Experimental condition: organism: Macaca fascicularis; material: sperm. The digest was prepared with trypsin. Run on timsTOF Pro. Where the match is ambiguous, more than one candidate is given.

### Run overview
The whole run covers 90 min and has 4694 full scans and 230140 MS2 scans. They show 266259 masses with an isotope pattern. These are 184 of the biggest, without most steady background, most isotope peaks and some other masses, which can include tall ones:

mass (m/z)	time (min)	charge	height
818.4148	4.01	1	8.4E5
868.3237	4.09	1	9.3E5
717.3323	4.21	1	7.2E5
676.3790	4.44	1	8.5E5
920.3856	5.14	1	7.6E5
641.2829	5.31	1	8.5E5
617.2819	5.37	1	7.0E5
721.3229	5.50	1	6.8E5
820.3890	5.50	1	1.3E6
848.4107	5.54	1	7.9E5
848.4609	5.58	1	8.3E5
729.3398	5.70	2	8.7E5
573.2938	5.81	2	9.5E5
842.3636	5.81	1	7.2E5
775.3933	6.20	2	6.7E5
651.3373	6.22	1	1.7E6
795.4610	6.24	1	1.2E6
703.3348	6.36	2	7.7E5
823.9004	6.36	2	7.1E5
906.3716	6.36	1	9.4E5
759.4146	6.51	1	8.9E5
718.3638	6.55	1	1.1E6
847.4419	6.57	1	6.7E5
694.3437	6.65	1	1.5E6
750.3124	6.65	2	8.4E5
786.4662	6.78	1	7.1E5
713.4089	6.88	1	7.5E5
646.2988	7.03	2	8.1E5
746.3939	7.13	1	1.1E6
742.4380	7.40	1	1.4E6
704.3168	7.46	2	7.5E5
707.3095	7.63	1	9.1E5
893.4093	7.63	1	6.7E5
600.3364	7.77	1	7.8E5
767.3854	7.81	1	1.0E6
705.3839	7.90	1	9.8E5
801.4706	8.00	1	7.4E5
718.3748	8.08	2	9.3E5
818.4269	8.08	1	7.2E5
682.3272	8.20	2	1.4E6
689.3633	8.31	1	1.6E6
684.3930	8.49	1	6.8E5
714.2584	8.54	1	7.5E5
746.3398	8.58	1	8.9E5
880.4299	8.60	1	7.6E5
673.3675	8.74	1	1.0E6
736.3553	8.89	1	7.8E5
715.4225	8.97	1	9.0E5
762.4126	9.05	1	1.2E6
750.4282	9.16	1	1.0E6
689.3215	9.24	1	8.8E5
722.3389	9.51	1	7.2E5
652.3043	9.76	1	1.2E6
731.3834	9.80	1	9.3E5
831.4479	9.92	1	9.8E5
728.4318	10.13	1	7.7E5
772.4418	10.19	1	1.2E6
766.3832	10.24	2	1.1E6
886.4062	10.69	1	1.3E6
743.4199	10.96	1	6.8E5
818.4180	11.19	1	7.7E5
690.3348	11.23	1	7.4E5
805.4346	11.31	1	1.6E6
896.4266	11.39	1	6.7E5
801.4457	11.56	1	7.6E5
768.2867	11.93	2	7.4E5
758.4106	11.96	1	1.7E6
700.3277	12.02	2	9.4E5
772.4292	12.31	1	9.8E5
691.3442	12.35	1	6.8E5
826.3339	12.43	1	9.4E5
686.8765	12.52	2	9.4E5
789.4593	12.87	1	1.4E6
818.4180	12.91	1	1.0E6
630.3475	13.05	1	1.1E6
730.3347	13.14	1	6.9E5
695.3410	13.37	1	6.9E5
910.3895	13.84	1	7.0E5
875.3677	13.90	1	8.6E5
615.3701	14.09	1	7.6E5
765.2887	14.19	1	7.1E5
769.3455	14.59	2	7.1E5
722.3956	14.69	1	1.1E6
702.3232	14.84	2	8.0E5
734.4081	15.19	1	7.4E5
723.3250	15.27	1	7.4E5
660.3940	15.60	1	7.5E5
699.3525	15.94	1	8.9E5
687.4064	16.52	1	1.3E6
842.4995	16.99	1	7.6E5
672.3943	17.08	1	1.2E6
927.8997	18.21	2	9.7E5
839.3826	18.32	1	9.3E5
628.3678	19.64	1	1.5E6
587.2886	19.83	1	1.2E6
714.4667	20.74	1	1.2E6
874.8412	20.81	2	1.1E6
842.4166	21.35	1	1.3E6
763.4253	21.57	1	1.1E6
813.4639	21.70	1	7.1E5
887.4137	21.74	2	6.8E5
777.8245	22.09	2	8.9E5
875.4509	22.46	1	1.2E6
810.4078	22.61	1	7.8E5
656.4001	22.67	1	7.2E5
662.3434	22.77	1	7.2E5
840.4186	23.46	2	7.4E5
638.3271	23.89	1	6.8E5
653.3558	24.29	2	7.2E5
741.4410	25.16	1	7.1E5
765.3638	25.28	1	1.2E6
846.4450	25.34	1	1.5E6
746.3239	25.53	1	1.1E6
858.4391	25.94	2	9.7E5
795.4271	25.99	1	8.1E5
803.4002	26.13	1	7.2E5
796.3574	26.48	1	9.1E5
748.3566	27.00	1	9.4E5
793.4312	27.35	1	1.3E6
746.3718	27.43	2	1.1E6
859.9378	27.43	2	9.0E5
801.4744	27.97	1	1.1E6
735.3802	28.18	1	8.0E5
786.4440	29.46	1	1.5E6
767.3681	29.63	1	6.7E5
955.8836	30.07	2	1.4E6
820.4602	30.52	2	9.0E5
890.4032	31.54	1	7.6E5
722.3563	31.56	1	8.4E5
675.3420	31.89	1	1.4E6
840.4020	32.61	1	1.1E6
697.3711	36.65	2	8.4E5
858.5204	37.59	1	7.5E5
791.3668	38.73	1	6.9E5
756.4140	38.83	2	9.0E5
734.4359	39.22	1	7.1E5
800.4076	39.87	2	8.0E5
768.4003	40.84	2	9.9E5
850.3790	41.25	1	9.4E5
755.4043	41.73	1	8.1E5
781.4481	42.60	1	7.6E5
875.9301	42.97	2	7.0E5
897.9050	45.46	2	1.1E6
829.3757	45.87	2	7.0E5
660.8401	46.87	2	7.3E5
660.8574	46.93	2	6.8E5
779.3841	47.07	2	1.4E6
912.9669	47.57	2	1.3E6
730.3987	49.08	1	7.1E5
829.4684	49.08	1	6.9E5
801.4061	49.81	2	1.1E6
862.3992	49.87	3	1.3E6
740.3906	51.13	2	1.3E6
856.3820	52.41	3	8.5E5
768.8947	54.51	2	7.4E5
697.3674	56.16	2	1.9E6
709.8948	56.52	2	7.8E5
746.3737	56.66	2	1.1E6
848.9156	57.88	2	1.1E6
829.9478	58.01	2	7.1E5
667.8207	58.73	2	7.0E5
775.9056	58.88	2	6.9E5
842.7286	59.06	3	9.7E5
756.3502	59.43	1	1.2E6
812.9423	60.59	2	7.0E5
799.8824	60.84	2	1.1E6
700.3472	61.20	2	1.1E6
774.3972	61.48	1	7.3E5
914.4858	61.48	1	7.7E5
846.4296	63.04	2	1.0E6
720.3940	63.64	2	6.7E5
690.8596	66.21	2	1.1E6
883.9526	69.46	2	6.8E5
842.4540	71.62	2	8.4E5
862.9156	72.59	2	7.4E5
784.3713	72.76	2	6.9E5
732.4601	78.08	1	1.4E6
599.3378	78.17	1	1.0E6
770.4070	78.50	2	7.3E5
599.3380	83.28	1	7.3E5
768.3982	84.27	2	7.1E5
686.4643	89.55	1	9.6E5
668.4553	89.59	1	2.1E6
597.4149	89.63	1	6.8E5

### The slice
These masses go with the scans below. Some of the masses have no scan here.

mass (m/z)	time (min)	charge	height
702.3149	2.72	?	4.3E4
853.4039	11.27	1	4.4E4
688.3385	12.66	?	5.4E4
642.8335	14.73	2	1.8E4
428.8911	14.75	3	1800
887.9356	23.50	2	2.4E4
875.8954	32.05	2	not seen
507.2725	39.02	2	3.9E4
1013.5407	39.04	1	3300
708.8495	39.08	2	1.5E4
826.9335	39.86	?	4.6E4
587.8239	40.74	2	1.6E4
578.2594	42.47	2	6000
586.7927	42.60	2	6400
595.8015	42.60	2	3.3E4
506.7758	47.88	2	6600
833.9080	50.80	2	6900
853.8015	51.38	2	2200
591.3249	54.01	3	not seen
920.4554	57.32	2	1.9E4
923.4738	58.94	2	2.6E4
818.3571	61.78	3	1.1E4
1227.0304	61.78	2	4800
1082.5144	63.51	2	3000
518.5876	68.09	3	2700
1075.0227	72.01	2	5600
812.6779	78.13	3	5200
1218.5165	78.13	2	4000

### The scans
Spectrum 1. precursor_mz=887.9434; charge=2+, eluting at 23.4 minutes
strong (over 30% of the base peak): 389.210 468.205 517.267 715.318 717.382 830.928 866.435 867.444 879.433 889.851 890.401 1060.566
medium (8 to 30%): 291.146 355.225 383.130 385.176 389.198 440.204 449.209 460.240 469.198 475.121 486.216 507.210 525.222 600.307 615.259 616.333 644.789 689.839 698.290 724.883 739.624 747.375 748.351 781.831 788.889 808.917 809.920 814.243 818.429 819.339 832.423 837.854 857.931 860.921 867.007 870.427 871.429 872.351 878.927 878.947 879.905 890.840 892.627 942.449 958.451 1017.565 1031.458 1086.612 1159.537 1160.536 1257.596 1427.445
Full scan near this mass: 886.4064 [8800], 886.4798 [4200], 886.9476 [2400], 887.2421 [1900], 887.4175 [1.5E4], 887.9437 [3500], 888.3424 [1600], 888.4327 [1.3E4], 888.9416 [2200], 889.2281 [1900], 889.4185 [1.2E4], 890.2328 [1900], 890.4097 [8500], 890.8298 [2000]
Ions assigned:
b8	715.318
precursor-17^2	879.433
y7	717.382
b5-18	468.205
y5	517.267
y10	1060.566
y3	389.210
precursor-18^2	878.947
y8	818.429
y6	616.333
b6-18	525.222
b5	486.216
b12 isotope	1160.536
y4	460.240
b12	1159.537
Best match: DPATTGATK[+43.0058]ATTVGAVDR - tentative

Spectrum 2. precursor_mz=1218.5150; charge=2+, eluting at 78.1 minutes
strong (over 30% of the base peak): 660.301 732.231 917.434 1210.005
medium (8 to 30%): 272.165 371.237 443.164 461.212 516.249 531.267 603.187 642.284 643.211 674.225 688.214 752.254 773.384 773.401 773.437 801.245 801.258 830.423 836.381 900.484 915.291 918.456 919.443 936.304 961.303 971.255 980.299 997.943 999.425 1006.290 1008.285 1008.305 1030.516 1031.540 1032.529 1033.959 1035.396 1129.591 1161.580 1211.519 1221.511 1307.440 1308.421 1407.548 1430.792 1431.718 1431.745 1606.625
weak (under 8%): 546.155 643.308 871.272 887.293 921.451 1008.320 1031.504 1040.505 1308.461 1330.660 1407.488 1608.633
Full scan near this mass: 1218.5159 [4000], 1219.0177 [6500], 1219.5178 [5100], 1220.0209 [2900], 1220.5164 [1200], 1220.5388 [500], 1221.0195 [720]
Ions assigned:
y8	917.434
b6	732.231
precursor-17^2	1210.005
y5	660.301
y9	1030.516
y10	1129.591
y2	272.165
y4	531.267
y7	830.423
y3	371.237
b4	443.164
b5	603.187
b11	1307.440
b14	1606.625
b8	1006.290
y6	773.401
Best match: C[+39.9949]VEAC[+57.0215]EC[+57.0215]NPGFVLSGLEC[+57.0215]VPR - fair

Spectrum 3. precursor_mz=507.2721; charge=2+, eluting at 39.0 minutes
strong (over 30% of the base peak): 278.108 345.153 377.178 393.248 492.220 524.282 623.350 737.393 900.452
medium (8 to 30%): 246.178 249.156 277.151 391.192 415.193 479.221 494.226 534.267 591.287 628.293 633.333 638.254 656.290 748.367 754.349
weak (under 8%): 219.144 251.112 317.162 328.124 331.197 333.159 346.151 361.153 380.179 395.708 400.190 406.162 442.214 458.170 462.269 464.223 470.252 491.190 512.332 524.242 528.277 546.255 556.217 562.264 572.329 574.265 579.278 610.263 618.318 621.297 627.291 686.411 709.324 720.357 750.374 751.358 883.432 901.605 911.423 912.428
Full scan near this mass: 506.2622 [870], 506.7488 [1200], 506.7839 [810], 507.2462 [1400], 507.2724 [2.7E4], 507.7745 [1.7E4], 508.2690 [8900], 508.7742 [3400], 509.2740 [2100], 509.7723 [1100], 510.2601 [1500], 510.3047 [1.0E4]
Ions assigned:
y6	737.393
y7	900.452
y4	524.282
y5	623.350
y3	393.248
NVM internal	345.153
YNV internal	377.178
NVMF internal	492.220
YN internal	278.108
b3	391.192
a2	249.156
b2	277.151
y2	246.178
b5	621.297
y7-17	883.432
y7-17^2	442.214
Best match: LYNVMFVK - firm

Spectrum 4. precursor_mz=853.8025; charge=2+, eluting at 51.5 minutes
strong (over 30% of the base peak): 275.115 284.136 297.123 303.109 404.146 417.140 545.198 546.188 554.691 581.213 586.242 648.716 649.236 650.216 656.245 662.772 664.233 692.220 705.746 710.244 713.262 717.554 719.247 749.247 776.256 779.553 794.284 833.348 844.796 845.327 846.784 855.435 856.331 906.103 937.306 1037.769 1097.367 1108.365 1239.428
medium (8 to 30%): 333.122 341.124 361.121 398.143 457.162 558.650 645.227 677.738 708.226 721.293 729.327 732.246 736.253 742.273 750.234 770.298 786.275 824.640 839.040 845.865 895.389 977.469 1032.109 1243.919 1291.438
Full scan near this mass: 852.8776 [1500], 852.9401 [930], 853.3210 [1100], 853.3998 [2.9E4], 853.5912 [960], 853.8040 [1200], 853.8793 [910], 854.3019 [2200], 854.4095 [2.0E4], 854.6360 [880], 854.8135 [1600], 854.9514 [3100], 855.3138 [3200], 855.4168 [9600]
Ions assigned:
b10	937.306
y7	656.245
precursor-18^2	844.796
b6	545.198
b13	1108.365
a7	664.233
b8	749.247
y8	713.262
b4	417.140
y2	297.123
GGMG internal	303.109
b7	692.220
b14	1239.428
b9-64	742.273
y9	770.298
Best match: DPGM[+15.9949]GAM[+15.9949]GGMGGGMGGGMF - good

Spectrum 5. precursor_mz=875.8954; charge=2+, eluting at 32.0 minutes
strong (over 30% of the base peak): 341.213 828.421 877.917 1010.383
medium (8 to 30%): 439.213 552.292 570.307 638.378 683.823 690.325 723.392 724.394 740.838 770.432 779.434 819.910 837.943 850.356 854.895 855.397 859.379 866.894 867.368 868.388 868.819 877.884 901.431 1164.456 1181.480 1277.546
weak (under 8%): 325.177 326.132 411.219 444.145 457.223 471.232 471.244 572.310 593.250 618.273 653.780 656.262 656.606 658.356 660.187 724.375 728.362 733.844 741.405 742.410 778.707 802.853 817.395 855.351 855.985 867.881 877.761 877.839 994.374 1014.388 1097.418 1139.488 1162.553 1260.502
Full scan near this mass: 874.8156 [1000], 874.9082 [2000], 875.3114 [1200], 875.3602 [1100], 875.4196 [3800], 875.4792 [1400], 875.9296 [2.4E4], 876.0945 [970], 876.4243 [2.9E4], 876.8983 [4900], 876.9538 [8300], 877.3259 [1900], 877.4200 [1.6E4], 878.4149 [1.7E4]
Ions assigned:
y7	1010.383
y6	850.356
y8	1181.480
b5	570.307
b5-18	552.292
y5	690.325
b4-18	439.213
y8-17	1164.456
b7	901.431
precursor-18^2	866.894
y9-17	1277.546
b6-18	723.392
y12-17^2	802.853
b3-18	326.132
b6-17	724.375
b6	741.405
b4	457.223
Best match: EVDLLK[+43.0058]C[+57.0215]C[+57.0215]QQQMR - tentative

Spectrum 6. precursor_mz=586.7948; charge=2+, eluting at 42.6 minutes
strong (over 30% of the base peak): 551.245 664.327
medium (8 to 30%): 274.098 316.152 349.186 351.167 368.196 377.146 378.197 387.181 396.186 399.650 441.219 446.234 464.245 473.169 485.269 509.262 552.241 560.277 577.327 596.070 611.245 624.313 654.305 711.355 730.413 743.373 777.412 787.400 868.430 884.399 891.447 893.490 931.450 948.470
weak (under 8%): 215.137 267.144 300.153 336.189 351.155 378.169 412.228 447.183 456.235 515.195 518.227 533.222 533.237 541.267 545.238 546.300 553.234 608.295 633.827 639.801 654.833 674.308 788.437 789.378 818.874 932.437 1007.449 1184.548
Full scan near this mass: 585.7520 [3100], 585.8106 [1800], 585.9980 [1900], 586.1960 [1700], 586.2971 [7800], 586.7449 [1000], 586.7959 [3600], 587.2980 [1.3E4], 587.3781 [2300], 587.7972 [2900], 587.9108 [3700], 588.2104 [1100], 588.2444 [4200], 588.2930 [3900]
Ions assigned:
y6	664.327
y5	551.245
y7	777.412
y9-17	931.450
y8	891.447
b5	509.262
b4	396.186
y8^2	446.234
y3	349.186
ISDA internal	387.181
y9	948.470
y4-17	447.183
b4-18	378.169
y5-18	533.237
Best match: [-18.0106]-EIGNIISDAMK - fair

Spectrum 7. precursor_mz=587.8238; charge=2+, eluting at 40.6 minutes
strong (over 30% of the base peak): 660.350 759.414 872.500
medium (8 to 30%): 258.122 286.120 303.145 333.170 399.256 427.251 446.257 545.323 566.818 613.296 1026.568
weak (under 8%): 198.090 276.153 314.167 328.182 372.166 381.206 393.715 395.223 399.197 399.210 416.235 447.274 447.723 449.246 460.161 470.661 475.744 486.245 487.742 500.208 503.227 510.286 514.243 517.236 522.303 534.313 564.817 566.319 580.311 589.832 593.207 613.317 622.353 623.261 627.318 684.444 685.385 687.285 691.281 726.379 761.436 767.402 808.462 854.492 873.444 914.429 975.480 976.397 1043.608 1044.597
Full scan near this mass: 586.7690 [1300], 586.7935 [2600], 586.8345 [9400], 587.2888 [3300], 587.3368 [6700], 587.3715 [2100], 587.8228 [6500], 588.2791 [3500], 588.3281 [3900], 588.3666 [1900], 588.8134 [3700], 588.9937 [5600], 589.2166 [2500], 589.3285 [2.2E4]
Ions assigned:
y8	872.500
y7	759.414
y6	660.350
y4	446.257
b2	303.145
y5	545.323
b2-17	286.120
y3	333.170
IVDV internal	427.251
y9-17	1026.568
b5-17	613.296
y9^2	522.303
b3	416.235
y9	1043.608
VDV internal	314.167
IVD internal	328.182
b3-17	399.197
y8-18	854.492
y2	276.153
Best match: MK[+43.0058]IVDVIGEK - good

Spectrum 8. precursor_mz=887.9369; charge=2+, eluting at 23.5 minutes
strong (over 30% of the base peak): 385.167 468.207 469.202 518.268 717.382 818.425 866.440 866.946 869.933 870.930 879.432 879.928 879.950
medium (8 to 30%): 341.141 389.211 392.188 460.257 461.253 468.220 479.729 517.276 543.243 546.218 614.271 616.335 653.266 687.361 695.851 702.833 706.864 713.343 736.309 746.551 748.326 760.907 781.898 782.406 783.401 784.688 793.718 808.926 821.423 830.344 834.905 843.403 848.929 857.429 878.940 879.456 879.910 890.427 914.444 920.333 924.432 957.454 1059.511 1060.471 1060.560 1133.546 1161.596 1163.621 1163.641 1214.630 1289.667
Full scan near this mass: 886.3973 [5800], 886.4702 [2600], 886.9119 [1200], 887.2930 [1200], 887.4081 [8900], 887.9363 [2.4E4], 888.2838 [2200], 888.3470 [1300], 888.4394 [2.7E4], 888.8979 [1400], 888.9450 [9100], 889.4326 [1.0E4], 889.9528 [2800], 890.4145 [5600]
Ions assigned:
b5-18	468.207
y7	717.382
b4	385.167
y8	818.425
precursor-17^2	879.432
b7	614.271
y17-18^2	821.423
y16^2 isotope	782.406
b10	957.454
y12-18	1214.630
y10	1060.560
y3	389.211
precursor-18^2	878.940
y16^2	781.898
y6	616.335
y13	1289.667
Best match: DPATTGATK[+43.0058]ATTVGAVDR - good

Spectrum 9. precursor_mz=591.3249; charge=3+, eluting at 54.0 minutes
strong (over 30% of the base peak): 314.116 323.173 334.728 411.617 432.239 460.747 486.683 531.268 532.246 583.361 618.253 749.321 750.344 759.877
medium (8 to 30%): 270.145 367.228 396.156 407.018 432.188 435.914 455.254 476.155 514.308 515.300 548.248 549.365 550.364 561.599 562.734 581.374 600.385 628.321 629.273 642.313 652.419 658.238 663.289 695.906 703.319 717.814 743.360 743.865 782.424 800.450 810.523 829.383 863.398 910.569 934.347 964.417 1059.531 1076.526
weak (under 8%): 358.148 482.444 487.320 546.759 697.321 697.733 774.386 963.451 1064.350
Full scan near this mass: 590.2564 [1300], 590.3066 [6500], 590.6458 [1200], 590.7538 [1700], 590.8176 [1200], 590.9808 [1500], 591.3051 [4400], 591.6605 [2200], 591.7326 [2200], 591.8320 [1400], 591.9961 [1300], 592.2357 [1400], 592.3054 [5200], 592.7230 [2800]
Ions assigned:
y4	432.239
y7	749.321
b5-18	581.374
b8	910.569
y10	1076.526
y9	963.451
Best match: LKPIFPLTLSDDPTSK - good

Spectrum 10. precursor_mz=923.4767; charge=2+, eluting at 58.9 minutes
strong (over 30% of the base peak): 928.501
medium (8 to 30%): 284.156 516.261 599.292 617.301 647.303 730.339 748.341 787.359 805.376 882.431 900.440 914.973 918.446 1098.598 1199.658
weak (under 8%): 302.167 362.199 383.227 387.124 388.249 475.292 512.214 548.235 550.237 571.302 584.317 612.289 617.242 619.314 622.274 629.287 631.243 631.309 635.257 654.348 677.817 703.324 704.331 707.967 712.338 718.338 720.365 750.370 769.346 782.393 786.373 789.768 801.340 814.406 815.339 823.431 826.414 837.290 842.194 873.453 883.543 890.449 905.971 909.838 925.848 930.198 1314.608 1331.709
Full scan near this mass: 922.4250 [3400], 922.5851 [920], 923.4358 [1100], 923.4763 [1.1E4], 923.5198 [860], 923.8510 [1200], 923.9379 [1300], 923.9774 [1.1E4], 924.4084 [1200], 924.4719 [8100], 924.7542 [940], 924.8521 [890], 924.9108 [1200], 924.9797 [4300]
Ions assigned:
y8	928.501
b9	918.446
b9-18	900.440
y11	1199.658
b6	647.303
y10	1098.598
b8	805.376
b5	516.261
b7	748.341
b7-18	730.339
b3-18	284.156
b8-18	787.359
precursor-17^2	914.973
b4-18	383.227
b3	302.167
b6-18	629.287
y15^2	823.431
y15-18^2	814.406
y3	388.249
Best match: LSTVDMTGIPTLDNLQK - firm

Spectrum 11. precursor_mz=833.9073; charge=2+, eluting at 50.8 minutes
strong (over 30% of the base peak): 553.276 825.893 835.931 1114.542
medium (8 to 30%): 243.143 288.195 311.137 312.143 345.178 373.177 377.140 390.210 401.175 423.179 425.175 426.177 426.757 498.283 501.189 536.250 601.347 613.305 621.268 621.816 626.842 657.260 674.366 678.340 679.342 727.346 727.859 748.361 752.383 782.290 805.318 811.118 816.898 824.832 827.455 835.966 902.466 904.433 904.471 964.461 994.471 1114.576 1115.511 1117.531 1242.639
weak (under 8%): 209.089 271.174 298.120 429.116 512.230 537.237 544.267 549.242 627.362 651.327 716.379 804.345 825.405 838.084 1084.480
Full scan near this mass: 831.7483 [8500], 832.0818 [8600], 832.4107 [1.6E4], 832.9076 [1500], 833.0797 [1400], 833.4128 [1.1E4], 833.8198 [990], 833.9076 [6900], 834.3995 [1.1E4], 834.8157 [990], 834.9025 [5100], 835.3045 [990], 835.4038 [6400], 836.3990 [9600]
Ions assigned:
y9	1114.542
b4	553.276
b3	425.175
y10	1242.639
y7	902.466
y12^2	752.383
FNK internal	390.210
y10-17^2	613.305
y5	674.366
y10^2	621.816
b2	311.137
b4-17	536.250
precursor-17^2	825.405
y2-17	271.174
PDIDA internal	512.230
Best match: YFNKPDIDAWELR - firm

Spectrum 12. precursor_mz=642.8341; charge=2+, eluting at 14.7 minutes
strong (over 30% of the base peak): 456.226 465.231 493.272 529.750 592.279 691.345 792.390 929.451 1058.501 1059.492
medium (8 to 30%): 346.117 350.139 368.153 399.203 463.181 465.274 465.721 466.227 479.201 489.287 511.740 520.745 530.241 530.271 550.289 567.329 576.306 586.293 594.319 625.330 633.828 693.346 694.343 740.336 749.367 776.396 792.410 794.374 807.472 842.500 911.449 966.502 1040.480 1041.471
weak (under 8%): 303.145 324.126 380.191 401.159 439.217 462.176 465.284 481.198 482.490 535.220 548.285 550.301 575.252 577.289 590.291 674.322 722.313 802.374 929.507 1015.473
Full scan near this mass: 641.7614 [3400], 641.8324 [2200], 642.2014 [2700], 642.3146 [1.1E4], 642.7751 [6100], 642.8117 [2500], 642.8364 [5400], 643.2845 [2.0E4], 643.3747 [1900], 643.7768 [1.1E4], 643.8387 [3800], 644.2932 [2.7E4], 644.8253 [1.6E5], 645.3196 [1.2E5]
Ions assigned:
y6	691.345
y5	592.279
y8^2	465.231
y8	929.451
y9	1058.501
y8-18^2	456.226
y9^2	529.750
b4	493.272
y10^2	586.293
precursor-18^2	633.828
y9-18^2	520.745
y4	479.201
EHT internal	368.153
b5	594.319
b5-18	576.306
y9-18	1040.480
b8	966.502
y8-18	911.449
y7	792.410
y9-17	1041.471
LEH internal	380.191
y5-17	575.252
y10-18^2	577.289
y6-17	674.322
y4-17	462.176
Best match: ILEHTVLC[+57.0215]GSR - firm

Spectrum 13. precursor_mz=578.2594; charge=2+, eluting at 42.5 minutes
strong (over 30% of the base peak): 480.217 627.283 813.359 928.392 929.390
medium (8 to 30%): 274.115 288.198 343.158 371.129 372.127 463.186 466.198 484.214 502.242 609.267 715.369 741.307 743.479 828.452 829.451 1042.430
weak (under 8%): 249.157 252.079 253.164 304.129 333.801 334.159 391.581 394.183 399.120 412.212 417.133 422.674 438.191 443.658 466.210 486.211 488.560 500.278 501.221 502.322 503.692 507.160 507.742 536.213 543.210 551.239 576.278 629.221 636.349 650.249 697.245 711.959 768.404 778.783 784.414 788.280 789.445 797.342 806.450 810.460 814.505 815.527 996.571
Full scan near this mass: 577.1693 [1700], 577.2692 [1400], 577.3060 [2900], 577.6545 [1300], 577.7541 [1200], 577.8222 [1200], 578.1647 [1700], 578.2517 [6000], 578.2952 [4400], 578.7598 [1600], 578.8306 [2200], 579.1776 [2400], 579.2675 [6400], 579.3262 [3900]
Ions assigned:
y5	627.283
y4	480.217
y6	813.359
y7 isotope	929.390
y7	928.392
y8	1042.430
y4-17	463.186
b3	343.158
y5-18	609.267
Best match: LNDWFSSMR - firm

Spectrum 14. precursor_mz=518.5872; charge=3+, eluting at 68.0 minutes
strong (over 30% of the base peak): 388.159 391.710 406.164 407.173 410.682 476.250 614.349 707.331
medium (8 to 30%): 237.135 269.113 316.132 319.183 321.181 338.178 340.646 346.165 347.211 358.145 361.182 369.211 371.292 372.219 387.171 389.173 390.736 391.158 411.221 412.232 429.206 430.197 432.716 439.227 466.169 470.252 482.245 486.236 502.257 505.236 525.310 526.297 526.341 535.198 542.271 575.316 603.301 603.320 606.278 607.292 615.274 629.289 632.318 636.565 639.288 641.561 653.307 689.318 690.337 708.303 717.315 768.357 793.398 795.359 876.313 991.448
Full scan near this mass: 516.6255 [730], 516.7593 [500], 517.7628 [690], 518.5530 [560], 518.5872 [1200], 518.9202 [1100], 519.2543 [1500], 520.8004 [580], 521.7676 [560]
Ions assigned:
y3-18	388.159
y6	707.331
y3	406.164
y7-18^2	410.682
a6	575.316
TTVH internal	439.227
TVH internal	338.178
y2	269.113
y6-18	689.318
y4	505.236
b6	603.320
y5	606.278
Best match: FGIVEGLMTTVHSY - good

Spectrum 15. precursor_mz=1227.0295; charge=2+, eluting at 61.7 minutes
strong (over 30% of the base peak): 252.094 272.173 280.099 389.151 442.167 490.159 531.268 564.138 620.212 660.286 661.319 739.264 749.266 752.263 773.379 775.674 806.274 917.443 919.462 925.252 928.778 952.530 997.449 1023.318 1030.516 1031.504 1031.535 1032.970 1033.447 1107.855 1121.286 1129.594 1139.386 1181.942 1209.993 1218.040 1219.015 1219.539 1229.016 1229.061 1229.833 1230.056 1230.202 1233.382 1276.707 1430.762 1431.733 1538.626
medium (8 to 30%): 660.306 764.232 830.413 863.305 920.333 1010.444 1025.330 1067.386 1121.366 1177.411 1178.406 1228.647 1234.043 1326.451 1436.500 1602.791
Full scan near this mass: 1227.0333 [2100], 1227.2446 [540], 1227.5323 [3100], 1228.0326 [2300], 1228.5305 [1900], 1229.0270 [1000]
Ions assigned:
y8	917.443
y4	531.268
b6	749.266
y17^2	997.449
b8	1023.318
b5	620.212
y9	1030.516
precursor-18^2	1218.040
y2	272.173
EAC[+57.0215]E internal	490.159
y10	1129.594
y13	1430.762
y6	773.379
b4-18	442.167
y18^2	1032.970
b3	389.151
b10 isotope	1178.406
y5	660.306
b10	1177.411
y7	830.413
Best match: C[+57.0215]VEAC[+57.0215]EC[+57.0215]NPGFVLSGLEC[+57.0215]VPR - firm

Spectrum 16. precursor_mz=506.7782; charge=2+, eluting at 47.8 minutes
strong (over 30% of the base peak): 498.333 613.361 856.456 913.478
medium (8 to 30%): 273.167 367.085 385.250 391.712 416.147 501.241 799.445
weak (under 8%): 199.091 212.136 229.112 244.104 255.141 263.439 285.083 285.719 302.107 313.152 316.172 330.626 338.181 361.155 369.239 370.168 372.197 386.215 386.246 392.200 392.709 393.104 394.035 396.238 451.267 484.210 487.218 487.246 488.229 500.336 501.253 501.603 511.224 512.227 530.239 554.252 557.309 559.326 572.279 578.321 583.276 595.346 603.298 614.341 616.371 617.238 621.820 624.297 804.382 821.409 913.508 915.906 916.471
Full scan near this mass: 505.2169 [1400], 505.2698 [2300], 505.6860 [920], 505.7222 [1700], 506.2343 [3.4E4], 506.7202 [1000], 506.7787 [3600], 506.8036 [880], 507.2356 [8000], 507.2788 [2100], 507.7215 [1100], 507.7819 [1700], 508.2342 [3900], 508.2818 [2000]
Ions assigned:
y8	913.478
y5	613.361
y4	498.333
y7	856.456
y6-17^2	391.712
y3	385.250
y6	799.445
y2-17	255.141
GW internal	244.104
WD internal	302.107
y5-18	595.346
Best match: VGGWDLLPR - firm

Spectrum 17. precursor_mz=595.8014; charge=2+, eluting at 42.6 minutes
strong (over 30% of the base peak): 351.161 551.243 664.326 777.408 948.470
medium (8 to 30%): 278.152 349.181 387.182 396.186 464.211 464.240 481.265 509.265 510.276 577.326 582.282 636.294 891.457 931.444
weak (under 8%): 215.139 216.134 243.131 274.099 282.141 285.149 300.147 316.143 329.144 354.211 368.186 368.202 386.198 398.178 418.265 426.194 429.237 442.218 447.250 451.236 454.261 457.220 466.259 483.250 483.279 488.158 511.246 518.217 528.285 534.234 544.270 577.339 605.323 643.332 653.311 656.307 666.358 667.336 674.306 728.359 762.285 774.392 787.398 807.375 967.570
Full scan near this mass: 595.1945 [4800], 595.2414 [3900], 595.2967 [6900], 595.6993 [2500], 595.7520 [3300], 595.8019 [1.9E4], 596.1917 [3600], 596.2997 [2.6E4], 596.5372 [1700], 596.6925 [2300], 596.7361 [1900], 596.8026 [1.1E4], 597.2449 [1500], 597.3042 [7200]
Ions assigned:
y6	664.326
y5	551.243
y9	948.470
y7	777.408
b5-18	509.265
b4-18	396.186
y8	891.457
ISDA internal	387.182
y2	278.152
y9-17	931.444
y4	464.211
SDA internal	274.099
b3-18	282.141
a2	215.139
b2	243.131
Best match: EIGNIISDAMK - firm

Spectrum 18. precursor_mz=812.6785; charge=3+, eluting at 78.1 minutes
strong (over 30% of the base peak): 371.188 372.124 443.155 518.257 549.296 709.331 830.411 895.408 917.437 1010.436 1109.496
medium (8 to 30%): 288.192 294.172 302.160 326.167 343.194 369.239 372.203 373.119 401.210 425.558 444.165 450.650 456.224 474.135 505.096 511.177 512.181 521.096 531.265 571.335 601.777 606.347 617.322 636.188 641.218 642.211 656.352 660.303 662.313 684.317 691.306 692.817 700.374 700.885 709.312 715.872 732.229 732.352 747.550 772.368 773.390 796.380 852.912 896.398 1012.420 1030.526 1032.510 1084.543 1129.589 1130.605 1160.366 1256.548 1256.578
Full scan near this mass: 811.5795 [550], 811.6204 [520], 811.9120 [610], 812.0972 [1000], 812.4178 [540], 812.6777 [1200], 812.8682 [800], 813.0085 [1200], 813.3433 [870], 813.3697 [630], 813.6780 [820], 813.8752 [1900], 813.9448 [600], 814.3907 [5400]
Against scan 15, the neutral mass is about 17.03 Da lighter. Shared peaks include scan 15's y4, y5, y6, y7, y8, y9 and y10. Shifted by that mass: that scan's b3 to 372.124, b6 to 732.229, b10 to 1160.366.
Ions assigned:
y8	917.437
y7	830.411
b3	372.124
b4	443.155
y9	1030.526
y5	660.303
y13^2	715.872
y6	773.390
b6	732.229
y10	1129.589
y4	531.265
b10	1160.366
y15^2	852.912
Best match: C[+39.9949]VEAC[+57.0215]EC[+57.0215]NPGFVLSGLEC[+57.0215]VPR - fair

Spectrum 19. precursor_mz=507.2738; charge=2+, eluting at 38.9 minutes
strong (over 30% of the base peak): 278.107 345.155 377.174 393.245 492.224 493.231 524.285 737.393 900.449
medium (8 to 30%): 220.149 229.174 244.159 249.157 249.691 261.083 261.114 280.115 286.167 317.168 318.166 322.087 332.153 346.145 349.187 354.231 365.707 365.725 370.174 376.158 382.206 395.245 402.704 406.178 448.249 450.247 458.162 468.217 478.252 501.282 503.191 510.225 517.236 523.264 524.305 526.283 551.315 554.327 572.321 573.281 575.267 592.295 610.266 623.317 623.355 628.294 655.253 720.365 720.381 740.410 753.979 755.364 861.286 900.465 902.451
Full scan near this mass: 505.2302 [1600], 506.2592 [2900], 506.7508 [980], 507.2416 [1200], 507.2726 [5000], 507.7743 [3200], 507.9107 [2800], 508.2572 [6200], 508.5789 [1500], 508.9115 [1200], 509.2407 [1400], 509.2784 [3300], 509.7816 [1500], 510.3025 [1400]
The same precursor as scan 3 and at about the same time. Shared peaks include that scan's y3, y4, y5, y6 and y7.
Ions assigned:
y6	737.393
y4	524.285
y3	393.245
NVM internal	345.155
NVMF internal	492.224
a2	249.157
y6-17	720.365
y5	623.355
y7	900.465
Best match: LYNVMFVK - firm

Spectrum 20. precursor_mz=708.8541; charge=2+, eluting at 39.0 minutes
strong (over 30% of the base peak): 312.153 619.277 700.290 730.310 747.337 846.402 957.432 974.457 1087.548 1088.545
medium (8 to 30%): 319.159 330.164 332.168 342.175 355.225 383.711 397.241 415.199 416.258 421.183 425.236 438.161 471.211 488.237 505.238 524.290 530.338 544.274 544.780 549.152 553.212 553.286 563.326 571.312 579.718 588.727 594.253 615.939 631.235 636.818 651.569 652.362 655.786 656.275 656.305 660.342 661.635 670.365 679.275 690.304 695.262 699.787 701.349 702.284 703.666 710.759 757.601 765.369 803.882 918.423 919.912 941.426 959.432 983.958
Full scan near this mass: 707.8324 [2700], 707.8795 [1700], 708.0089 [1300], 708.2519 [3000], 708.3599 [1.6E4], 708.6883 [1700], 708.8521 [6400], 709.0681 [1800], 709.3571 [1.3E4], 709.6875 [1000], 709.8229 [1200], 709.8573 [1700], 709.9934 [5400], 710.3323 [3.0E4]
Ions assigned:
y7	846.402
y8	974.457
y6	747.337
y8-17	957.432
y5	619.277
b3-18	312.153
y9	1087.548
y6-17	730.310
b4-18	425.236
y3	319.159
b3	330.164
b5-18	553.286
y4	505.238
b6	670.365
y7-17^2	415.199
b6-18	652.362
b5	571.312
y9^2	544.274
VQN internal	342.175
Best match: ESLIQVQNWDGK - firm

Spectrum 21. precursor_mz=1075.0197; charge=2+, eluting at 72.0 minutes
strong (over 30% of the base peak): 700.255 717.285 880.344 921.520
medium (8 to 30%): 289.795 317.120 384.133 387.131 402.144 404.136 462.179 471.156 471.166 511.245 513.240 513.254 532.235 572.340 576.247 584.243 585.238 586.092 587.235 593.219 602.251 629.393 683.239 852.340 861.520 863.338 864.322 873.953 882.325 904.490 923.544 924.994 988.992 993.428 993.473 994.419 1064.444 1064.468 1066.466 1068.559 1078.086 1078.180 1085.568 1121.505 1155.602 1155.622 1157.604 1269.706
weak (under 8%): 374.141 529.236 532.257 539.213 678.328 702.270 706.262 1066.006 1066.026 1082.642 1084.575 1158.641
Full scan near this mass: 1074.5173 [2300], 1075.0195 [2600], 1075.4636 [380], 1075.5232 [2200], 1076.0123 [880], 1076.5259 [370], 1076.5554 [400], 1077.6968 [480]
Ions assigned:
y8	921.520
b6-18	700.255
y10	1155.622
y15^2	873.953
y4	513.254
b7-17	864.322
b7-18	863.338
b5-18	585.238
y8-17	904.490
b8	994.419
y9	1084.575
precursor-18^2	1066.026
Best match: [+43.0058]-MNNSLDYLAYPVIVSNHR - speculative

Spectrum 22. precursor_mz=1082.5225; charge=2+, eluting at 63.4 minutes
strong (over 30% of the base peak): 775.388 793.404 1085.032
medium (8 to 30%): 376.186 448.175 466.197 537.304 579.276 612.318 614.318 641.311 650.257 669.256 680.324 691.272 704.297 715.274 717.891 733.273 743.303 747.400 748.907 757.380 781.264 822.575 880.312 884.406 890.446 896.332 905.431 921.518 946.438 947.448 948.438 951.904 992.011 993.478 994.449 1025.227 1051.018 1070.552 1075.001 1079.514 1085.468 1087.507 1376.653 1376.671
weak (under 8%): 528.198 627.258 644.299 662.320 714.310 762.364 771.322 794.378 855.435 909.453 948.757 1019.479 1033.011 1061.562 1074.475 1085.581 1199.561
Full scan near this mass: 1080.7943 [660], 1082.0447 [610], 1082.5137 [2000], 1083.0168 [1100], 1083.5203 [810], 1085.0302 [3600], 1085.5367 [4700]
Ions assigned:
b6	733.273
y8	921.518
b7	896.332
y5	612.318
b6-18	715.274
Best match: [+42.0106]-M[+15.9949]NNSLDYLAYPVIVSNHR - tentative

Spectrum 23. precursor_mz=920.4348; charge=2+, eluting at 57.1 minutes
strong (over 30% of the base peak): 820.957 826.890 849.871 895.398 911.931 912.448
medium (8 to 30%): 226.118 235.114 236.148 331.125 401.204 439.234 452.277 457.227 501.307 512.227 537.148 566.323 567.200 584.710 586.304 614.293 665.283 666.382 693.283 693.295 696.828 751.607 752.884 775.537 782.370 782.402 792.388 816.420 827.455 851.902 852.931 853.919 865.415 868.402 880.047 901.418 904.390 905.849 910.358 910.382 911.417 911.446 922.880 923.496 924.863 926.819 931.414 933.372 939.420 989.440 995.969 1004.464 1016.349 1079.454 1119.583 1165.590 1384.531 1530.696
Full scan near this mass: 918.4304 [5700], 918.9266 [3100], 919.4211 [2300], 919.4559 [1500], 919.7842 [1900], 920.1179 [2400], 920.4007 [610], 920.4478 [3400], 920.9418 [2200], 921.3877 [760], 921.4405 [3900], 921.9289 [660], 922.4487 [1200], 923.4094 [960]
Ions assigned:
y14^2	851.902
b13	1530.696
y4	512.227
b2	235.114
b10	1165.590
y8	989.440
Best match: HPFIQDLISNYSDYK - good

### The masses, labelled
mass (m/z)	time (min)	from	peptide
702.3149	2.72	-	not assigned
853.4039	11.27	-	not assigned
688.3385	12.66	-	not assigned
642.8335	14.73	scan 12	ILEHTVLC[+57.0215]GSR
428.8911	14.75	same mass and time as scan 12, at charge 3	ILEHTVLC[+57.0215]GSR
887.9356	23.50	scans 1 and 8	DPATTGATK[+43.0058]ATTVGAVDR
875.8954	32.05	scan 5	EVDLLK[+43.0058]C[+57.0215]C[+57.0215]QQQMR (only a guess)
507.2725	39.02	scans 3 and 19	LYNVMFVK
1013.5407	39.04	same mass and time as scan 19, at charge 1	LYNVMFVK
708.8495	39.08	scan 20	ESLIQVQNWDGK
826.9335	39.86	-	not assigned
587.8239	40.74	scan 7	MK[+43.0058]IVDVIGEK
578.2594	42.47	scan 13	LNDWFSSMR
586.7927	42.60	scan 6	[-18.0106]-EIGNIISDAMK (uncertain)
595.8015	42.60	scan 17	EIGNIISDAMK
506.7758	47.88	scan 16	VGGWDLLPR
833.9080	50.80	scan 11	YFNKPDIDAWELR
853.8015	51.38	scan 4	DPGM[+15.9949]GAM[+15.9949]GGMGGGMGGGMF
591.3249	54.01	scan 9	LKPIFPLTLSDDPTSK
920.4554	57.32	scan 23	HPFIQDLISNYSDYK
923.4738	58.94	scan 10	LSTVDMTGIPTLDNLQK
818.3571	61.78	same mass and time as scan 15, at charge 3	C[+57.0215]VEAC[+57.0215]EC[+57.0215]NPGFVLSGLEC[+57.0215]VPR
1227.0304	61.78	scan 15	C[+57.0215]VEAC[+57.0215]EC[+57.0215]NPGFVLSGLEC[+57.0215]VPR
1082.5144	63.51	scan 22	[+42.0106]-M[+15.9949]NNSLDYLAYPVIVSNHR (uncertain)
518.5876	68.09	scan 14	FGIVEGLMTTVHSY
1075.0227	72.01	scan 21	[+43.0058]-MNNSLDYLAYPVIVSNHR (only a guess)
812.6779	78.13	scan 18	C[+39.9949]VEAC[+57.0215]EC[+57.0215]NPGFVLSGLEC[+57.0215]VPR (uncertain)
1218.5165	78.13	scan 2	C[+39.9949]VEAC[+57.0215]EC[+57.0215]NPGFVLSGLEC[+57.0215]VPR (uncertain)